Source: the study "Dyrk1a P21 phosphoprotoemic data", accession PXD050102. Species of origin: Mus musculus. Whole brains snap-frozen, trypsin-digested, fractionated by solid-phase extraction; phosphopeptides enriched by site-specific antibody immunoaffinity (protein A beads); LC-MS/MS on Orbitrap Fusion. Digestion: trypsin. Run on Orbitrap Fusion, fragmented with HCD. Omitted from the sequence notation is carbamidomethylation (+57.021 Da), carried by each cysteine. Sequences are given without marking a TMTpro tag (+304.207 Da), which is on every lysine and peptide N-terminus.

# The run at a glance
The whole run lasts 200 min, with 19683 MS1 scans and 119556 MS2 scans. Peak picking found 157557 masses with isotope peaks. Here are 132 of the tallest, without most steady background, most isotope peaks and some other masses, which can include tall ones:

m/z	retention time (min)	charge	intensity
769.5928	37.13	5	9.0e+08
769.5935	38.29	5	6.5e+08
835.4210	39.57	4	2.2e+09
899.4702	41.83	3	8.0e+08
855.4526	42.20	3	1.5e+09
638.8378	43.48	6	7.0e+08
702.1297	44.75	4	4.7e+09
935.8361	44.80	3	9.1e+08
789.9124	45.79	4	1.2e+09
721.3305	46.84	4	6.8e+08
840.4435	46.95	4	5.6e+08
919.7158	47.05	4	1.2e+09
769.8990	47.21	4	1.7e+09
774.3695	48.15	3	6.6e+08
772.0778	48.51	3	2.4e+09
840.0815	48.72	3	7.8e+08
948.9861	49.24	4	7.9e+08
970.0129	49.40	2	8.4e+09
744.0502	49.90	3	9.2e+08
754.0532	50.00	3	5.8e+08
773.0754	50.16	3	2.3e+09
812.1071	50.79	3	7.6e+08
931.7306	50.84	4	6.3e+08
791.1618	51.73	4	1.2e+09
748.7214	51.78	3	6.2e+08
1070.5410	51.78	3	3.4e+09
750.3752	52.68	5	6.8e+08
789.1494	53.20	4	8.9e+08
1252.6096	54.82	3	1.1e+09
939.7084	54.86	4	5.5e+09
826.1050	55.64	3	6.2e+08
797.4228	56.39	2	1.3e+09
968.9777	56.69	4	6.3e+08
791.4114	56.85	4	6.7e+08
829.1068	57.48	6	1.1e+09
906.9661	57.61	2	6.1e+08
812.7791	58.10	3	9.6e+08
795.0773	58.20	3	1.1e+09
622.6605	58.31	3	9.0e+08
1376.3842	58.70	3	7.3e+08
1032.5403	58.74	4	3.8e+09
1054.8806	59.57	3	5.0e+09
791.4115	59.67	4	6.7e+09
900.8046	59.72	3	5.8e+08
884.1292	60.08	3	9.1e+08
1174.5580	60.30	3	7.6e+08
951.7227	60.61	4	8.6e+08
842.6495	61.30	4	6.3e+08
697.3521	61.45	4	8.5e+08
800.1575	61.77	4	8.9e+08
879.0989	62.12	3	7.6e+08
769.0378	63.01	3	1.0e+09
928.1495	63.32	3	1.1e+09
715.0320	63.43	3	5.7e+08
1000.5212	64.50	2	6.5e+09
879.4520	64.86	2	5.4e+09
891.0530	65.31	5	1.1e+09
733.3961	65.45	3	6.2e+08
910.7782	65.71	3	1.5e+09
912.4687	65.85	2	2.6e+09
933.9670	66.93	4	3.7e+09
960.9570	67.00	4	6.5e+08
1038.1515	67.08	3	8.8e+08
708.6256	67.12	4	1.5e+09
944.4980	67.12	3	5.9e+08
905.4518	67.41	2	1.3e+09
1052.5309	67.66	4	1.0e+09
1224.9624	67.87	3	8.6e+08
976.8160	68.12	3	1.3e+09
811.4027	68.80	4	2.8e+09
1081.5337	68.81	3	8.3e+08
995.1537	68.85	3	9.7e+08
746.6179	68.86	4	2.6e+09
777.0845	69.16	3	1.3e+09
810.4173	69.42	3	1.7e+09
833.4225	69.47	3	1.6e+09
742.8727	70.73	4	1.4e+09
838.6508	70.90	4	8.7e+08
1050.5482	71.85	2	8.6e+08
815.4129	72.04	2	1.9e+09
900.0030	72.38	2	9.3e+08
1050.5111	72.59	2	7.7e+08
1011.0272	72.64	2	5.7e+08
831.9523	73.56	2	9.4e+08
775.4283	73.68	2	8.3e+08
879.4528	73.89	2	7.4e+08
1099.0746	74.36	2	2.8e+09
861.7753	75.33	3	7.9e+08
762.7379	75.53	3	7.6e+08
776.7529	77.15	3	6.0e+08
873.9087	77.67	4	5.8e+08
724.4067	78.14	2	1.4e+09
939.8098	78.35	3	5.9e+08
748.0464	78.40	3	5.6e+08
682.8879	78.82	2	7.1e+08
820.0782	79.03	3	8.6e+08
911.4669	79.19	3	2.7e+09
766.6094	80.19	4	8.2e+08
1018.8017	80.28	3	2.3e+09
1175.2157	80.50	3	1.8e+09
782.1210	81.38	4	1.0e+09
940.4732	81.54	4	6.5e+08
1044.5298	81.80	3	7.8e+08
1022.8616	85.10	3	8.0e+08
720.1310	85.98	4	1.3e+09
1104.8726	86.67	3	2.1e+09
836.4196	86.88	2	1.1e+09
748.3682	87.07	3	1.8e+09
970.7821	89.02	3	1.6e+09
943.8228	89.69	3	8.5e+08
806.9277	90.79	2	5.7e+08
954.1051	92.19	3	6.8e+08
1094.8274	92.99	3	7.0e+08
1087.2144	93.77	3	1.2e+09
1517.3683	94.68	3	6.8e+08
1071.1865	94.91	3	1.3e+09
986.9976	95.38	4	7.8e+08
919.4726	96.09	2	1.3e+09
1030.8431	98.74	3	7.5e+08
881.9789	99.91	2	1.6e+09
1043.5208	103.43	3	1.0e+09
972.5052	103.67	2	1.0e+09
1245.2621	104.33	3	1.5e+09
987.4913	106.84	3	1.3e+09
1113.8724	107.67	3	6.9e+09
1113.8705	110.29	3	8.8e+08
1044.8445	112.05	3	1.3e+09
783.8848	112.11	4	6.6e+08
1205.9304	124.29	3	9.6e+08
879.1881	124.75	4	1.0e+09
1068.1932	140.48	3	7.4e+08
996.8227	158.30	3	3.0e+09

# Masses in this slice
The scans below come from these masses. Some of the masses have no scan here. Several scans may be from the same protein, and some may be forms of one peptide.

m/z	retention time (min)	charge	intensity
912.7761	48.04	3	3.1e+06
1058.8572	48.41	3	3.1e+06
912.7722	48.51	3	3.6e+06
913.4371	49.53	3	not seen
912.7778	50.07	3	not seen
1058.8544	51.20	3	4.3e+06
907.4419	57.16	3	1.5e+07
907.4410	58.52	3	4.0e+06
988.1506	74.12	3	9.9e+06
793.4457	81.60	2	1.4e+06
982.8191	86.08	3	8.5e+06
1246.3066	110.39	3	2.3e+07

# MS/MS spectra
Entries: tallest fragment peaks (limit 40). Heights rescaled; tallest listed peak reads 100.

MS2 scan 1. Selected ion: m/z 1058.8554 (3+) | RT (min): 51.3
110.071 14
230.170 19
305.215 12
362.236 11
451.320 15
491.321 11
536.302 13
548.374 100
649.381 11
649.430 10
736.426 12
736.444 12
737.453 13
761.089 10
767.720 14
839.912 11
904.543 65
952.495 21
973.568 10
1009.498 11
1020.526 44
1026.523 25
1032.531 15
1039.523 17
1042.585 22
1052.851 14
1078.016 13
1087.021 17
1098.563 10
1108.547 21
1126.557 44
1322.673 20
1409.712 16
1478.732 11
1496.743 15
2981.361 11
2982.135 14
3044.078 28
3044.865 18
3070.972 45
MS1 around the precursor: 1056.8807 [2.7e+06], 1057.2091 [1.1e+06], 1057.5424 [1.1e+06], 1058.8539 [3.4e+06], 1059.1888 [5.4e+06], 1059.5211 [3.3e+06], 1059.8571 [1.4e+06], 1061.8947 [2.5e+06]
Sequences that fit:
  GSSLSSESSPVSSPATNHSS(+79.97)PASTPK 95%
Explained peaks: 110.071 is imm H, 305.215 is whole tag, 362.236 is b1, 451.320 is y1, 536.302 is b3, 548.374 is y2, 649.381 is b4, 649.430 is y3, 736.426 is b5, 736.444 is y4, 839.912 is y13(2+), 904.543 is y6, 952.495 is b7, 973.568 is y7-H3PO4, 1039.523 is b8, 1052.851 is p-H2O(3+), 1087.021 is b20-H3PO4(2+), 1098.563 is a9, 1108.547 is b9-H2O, 1126.557 is b9, 1322.673 is b11, 1409.712 is b12, 1478.732 is b13-H2O, 1496.743 is b13

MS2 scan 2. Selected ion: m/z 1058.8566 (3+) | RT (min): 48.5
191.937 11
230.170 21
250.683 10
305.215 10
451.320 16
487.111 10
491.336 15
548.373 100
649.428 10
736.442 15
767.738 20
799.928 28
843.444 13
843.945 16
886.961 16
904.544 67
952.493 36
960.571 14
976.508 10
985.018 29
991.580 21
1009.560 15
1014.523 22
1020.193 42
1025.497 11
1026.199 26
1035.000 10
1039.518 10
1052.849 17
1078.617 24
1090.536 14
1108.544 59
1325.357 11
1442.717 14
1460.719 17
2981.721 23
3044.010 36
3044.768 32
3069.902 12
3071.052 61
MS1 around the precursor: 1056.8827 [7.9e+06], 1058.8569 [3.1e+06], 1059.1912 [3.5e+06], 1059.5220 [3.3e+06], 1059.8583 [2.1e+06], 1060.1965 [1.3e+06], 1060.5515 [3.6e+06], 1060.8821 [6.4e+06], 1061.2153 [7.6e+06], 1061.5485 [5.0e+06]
The same precursor as scan 1, but 3 min earlier. A modification may sit on another residue here, which would move the fragments between the two sites. Recurring here: that scan's b7, b8, y1, y2, y3 and y6.
Sequences that fit:
  GSSLSSESS(+79.97)PVSSPATNHSSPASTPK 98%
Explained peaks: 305.215 is whole tag, 451.320 is y1, 548.373 is y2, 649.428 is y3, 799.928 is y13(2+), 843.444 is y14(2+), 843.945 is y14(2+) 13C, 886.961 is y15(2+), 904.544 is y6, 952.493 is b7, 976.508 is y17-NH3(2+), 985.018 is y17(2+), 991.580 is y7, 1026.199 is p-H3PO4(3+), 1039.518 is b8, 1052.849 is p-H2O(3+), 1078.617 is y8, 1108.544 is b9-H3PO4

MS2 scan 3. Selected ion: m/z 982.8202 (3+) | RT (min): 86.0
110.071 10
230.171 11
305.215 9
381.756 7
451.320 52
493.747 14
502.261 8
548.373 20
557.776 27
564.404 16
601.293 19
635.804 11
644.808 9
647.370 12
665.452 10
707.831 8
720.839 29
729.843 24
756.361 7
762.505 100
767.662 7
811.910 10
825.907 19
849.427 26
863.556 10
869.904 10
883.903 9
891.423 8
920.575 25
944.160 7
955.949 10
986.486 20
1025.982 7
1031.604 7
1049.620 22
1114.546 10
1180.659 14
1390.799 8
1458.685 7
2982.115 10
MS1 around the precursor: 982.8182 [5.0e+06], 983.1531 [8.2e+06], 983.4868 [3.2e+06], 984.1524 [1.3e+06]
Sequences that fit:
  LNDSDHQSSTS(+79.97)PLMEGTPTIK 80%
  LNDSDHQSS(+79.97)TSPLMEGTPTIK 10%
  LNDSDHQSST(+79.97)SPLMEGTPTIK 5%
Same sequence; the site is what is uncertain.
Explained peaks (first sequence): 110.071 is imm H, 305.215 is whole tag, 381.756 is y4(2+), 451.320 is y1, 493.747 is b6(2+), 557.776 is b7(2+), 564.404 is y2, 601.293 is b8(2+), 635.804 is b9-H2O(2+), 644.808 is b9(2+), 647.370 is b3, 665.452 is y3, 729.843 is b11-H3PO4(2+), 762.505 is y4, 849.427 is b5, 863.556 is y5, 883.903 is b13(2+), 920.575 is y6, 986.486 is b6, 1031.604 is y7-H2O, 1049.620 is y7, 1114.546 is b7, 1180.659 is y8, 1390.799 is y10, 1458.685 is b11-H3PO4

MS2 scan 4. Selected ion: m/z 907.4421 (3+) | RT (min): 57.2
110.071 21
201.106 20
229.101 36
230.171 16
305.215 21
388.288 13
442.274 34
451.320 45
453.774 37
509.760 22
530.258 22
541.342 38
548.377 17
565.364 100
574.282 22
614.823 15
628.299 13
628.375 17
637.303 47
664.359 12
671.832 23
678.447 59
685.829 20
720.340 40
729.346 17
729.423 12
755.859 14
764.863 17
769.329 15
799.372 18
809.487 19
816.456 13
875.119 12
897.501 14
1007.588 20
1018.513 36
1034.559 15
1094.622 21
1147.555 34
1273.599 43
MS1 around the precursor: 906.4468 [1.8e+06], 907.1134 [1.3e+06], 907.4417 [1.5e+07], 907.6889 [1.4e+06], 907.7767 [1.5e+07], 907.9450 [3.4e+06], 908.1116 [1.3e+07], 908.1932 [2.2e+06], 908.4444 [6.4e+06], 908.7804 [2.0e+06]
Sequences that fit:
  HVSTSSDEGS(+79.97)PSASTPMINK 99%
Explained peaks: 110.071 is imm H, 201.106 is internal-PM-CO, 229.101 is internal-PM, 305.215 is whole tag, 442.274 is b1, 451.320 is y1, 453.774 is y5(2+), 509.760 is b7(2+), 541.342 is b2, 565.364 is y2, 574.282 is b8(2+), 628.375 is b3, 637.303 is b10-H3PO4(2+), 678.447 is y3, 685.829 is b11-H3PO4(2+), 729.346 is b12-H3PO4(2+), 729.423 is b4, 764.863 is b13-H3PO4(2+), 769.329 is b12-H2O(2+), 809.487 is y4, 816.456 is b5, 1007.588 is y6, 1018.513 is b7, 1094.622 is y7, 1147.555 is b8, 1273.599 is b10-H3PO4

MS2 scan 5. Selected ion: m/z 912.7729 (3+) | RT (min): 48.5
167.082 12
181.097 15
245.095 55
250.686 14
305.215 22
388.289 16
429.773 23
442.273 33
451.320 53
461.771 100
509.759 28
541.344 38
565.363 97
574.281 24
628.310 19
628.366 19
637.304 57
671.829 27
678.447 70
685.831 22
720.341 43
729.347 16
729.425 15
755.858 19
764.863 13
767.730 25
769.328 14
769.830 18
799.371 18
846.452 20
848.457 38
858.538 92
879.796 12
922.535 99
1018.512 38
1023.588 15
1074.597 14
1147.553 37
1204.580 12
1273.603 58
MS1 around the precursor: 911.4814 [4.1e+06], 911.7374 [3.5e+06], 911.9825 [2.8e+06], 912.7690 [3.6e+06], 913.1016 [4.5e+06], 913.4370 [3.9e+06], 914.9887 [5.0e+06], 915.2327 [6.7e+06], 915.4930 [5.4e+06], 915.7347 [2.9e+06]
Compared with scan 4, the neutral mass is about 15.99 Da heavier. The peaks in common include that scan's b4, b7, b7(2+), b8, b8(2+), y1, y2 and y3. Moved by the same mass, divided by the ion's charge: scan 4's y5(2+) to 461.771, y6 to 1023.588.
Sequences that fit:
  HVSTSSDEGS(+79.97)PSASTPM(+15.99)INK 99%
Explained peaks: 245.095 is internal-PM(+15.99), 305.215 is whole tag, 429.773 is y5-CH4SO(2+), 442.273 is b1, 451.320 is y1, 461.771 is y5(2+), 509.759 is b7(2+), 541.344 is b2, 565.363 is y2, 574.281 is b8(2+), 637.304 is b10-H3PO4(2+), 678.447 is y3, 685.831 is b11-H3PO4(2+), 729.347 is b12-H3PO4(2+), 729.425 is b4, 764.863 is b13-H3PO4(2+), 769.328 is b12-H2O(2+), 769.830 is b12-H2O(2+) 13C, 858.538 is y5-CH4SO, 922.535 is y5, 1018.512 is b7, 1023.588 is y6, 1147.553 is b8, 1204.580 is b9, 1273.603 is b10-H3PO4

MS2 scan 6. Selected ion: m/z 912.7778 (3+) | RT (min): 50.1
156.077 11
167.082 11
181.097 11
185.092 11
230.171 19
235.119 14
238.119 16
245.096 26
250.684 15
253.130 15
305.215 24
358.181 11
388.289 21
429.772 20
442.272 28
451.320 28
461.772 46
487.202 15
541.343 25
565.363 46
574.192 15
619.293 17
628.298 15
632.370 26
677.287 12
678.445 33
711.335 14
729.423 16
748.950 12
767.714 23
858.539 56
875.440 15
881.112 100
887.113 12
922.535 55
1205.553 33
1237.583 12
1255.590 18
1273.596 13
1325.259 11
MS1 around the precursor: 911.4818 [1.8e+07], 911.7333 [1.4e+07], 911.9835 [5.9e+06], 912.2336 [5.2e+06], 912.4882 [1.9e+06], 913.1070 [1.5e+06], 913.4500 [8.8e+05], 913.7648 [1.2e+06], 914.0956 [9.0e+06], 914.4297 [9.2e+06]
Sequences that fit:
  HVSTSSDEGS(+79.97)PSASTPM(+15.99)INK 35%
  HVSTSS(+79.97)DEGSPSASTPM(+15.99)INK 15%
  HVSTS(+79.97)SDEGSPSASTPM(+15.99)INK 15%
  HVSTSSDEGSPSAST(+79.97)PM(+15.99)INK 10%
Same sequence; the site is what is uncertain.
Explained peaks (first sequence): 305.215 is whole tag, 358.181 is internal-PM(+15.99)I, 429.772 is y5-CH4SO(2+), 442.272 is b1, 451.320 is y1, 461.772 is y5(2+), 541.343 is b2, 565.363 is y2, 677.287 is b10-H2O(2+), 678.445 is y3, 729.423 is b4, 858.539 is y5-CH4SO, 922.535 is y5, 1273.596 is b10-H3PO4

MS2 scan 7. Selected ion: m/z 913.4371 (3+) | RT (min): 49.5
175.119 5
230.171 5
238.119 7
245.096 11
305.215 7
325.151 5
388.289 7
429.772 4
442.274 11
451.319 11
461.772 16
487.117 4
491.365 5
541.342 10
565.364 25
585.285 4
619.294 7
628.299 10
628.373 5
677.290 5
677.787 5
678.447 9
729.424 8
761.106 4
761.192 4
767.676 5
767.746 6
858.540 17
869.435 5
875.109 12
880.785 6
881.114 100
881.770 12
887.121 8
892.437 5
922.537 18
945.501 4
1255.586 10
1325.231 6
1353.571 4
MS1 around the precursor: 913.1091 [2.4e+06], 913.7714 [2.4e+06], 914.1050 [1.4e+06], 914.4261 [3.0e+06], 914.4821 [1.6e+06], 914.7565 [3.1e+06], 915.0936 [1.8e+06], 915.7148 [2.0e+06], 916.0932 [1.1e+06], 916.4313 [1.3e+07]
Sequences that fit:
  HVSTSSDEGS(+79.97)PSASTPM(+15.99)INK with an M+2 precursor 30%
  HVSTSS(+79.97)DEGSPSASTPM(+15.99)INK with an M+2 precursor 15%
  HVSTS(+79.97)SDEGSPSASTPM(+15.99)INK with an M+2 precursor 15%
  HVSTSSDEGSPSAST(+79.97)PM(+15.99)INK with an M+2 precursor 15%
Same sequence; the site is what is uncertain.
Explained peaks (first sequence): 305.215 is whole tag, 429.772 is y5-CH4SO(2+), 442.274 is b1, 451.319 is y1, 461.772 is y5(2+), 541.342 is b2, 565.364 is y2, 628.373 is b3, 677.290 is b10-H2O(2+), 677.787 is b10-H2O(2+) 13C, 678.447 is y3, 729.424 is b4, 858.540 is y5-CH4SO, 922.537 is y5, 1353.571 is b10-H2O

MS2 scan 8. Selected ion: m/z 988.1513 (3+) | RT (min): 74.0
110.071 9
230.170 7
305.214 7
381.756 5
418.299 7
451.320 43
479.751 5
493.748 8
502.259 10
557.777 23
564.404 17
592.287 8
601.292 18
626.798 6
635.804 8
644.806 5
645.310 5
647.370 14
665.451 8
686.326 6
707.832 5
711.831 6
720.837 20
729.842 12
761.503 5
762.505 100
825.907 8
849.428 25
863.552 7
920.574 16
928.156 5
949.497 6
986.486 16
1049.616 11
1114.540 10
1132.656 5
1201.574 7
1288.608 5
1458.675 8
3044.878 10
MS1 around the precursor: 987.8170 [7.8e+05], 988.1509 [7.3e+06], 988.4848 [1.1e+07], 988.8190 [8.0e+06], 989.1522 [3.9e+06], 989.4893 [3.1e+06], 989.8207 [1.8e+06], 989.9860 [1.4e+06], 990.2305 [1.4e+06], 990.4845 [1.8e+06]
Sequences that fit:
  LNDSDHQSST(+79.97)SPLM(+15.99)EGTPTIK 50%
  LNDSDHQSSTS(+79.97)PLM(+15.99)EGTPTIK 35%
  LNDSDHQSS(+79.97)TSPLM(+15.99)EGTPTIK 10%
Same sequence; the site is what is uncertain.
Explained peaks (first sequence): 110.071 is imm H, 305.214 is whole tag, 381.756 is y4(2+), 418.299 is b1, 451.320 is y1, 493.748 is b6(2+), 557.777 is b7(2+), 564.404 is y2, 592.287 is b8-H2O(2+), 601.292 is b8(2+), 635.804 is b9-H2O(2+), 644.806 is b9(2+), 645.310 is b9(2+) 13C, 647.370 is b3, 665.451 is y3, 686.326 is b10-H3PO4(2+), 729.842 is b11-H3PO4(2+), 762.505 is y4, 849.428 is b5, 863.552 is y5, 920.574 is y6, 986.486 is b6, 1049.616 is y7, 1114.540 is b7, 1132.656 is y8-CH4SO, 1201.574 is b8, 1288.608 is b9, 1458.675 is b11-H3PO4

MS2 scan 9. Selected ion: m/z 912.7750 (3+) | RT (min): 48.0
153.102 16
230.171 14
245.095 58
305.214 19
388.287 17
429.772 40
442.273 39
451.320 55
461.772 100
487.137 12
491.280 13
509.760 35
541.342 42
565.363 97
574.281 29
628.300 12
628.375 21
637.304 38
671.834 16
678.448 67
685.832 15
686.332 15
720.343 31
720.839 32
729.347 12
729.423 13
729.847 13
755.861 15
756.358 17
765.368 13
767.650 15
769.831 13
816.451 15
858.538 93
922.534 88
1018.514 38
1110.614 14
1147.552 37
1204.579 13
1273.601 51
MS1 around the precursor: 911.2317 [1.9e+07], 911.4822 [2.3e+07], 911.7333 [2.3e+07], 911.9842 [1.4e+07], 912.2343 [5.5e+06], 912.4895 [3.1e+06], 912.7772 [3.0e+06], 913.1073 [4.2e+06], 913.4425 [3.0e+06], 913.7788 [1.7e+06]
The same precursor as scan 5 and at about the same time. The peaks in common include that scan's b8, b8(2+), b9, y1, y2, y3, y5 and y5(2+).
Sequences that fit:
  HVSTSSDEGS(+79.97)PSASTPM(+15.99)INK 99%
Explained peaks: 245.095 is internal-PM(+15.99), 305.214 is whole tag, 429.772 is y5-CH4SO(2+), 442.273 is b1, 451.320 is y1, 461.772 is y5(2+), 509.760 is b7(2+), 541.342 is b2, 565.363 is y2, 574.281 is b8(2+), 628.375 is b3, 637.304 is b10-H3PO4(2+), 678.448 is y3, 685.832 is b11-H3PO4(2+), 686.332 is b11-H3PO4(2+) 13C, 729.347 is b12-H3PO4(2+), 729.423 is b4, 729.847 is b12-H3PO4(2+) 13C, 816.451 is b5, 858.538 is y5-CH4SO, 922.534 is y5, 1018.514 is b7, 1110.614 is y7, 1147.552 is b8, 1204.579 is b9, 1273.601 is b10-H3PO4

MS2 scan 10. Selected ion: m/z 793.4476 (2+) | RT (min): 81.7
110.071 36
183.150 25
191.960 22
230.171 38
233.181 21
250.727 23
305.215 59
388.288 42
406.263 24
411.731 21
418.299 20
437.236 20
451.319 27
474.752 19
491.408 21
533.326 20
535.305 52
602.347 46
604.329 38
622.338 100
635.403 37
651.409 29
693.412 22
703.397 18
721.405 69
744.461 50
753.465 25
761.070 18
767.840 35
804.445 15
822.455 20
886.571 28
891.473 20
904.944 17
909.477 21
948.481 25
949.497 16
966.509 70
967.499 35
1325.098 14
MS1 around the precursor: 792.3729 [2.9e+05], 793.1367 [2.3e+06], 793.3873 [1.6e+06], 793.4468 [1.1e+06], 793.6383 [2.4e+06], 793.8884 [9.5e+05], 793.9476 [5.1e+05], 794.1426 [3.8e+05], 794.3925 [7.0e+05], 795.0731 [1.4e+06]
Sequences that fit: unidentified

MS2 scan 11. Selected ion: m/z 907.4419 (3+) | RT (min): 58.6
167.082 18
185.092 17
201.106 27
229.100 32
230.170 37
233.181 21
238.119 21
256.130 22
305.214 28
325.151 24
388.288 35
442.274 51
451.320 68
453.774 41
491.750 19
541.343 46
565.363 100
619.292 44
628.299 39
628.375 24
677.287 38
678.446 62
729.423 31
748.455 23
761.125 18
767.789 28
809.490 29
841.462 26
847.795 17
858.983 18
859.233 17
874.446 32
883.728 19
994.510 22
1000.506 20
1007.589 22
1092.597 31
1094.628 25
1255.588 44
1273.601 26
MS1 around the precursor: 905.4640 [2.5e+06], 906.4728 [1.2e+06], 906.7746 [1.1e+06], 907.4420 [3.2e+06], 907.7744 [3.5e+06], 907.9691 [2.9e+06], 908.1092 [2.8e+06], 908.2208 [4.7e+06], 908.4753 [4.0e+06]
Sequences that fit:
  HVSTSSDEGS(+79.97)PSASTPMINK 40%
  HVSTS(+79.97)SDEGSPSASTPMINK 30%
  HVSTSS(+79.97)DEGSPSASTPMINK 25%
  HVSTSSDEGSPS(+79.97)ASTPMINK 5%
Same sequence; the site is what is uncertain.
Explained peaks (first sequence): 167.082 is internal-PS-H2O, 185.092 is internal-PS, 201.106 is internal-PM-CO, 229.100 is internal-PM, 238.119 is internal-PSA-H2O, 256.130 is internal-PSA, 305.214 is whole tag, 442.274 is b1, 451.320 is y1, 453.774 is y5(2+), 541.343 is b2, 565.363 is y2, 628.375 is b3, 677.287 is b10-H2O(2+), 678.446 is y3, 729.423 is b4, 809.490 is y4, 1000.506 is b7-H2O, 1007.589 is y6, 1094.628 is y7, 1273.601 is b10-H3PO4

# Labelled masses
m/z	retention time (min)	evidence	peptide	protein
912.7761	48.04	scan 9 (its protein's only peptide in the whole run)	HVSTSSDEGS(+79.97)PSASTPM(+15.99)INK	Lrrc8d (rests on one peptide)
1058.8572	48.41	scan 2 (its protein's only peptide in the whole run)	GSSLSSESS(+79.97)PVSSPATNHSSPASTPK	Gse1 (rests on one peptide)
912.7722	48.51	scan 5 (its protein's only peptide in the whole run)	HVSTSSDEGS(+79.97)PSASTPM(+15.99)INK	Lrrc8d (rests on one peptide)
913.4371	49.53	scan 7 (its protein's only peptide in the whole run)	HVSTSSDEGS(+79.97)PSASTPM(+15.99)INK with an M+2 precursor (only a guess)	Lrrc8d, if the peptide is right (rests on one peptide)
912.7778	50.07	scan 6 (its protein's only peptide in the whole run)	HVSTSSDEGS(+79.97)PSASTPM(+15.99)INK (only a guess)	Lrrc8d, if the peptide is right (rests on one peptide)
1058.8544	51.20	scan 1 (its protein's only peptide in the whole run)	GSSLSSESSPVSSPATNHSS(+79.97)PASTPK	Gse1 (rests on one peptide)
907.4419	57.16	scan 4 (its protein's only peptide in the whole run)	HVSTSSDEGS(+79.97)PSASTPMINK	Lrrc8d (rests on one peptide)
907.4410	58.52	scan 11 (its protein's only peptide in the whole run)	HVSTSSDEGS(+79.97)PSASTPMINK (site uncertain)	Lrrc8d (rests on one peptide)
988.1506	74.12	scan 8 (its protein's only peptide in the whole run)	LNDSDHQSST(+79.97)SPLM(+15.99)EGTPTIK (site uncertain)	Vps39 (rests on one peptide)
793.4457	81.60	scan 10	unknown	-
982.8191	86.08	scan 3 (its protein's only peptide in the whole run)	LNDSDHQSSTS(+79.97)PLMEGTPTIK (site uncertain)	Vps39 (rests on one peptide)
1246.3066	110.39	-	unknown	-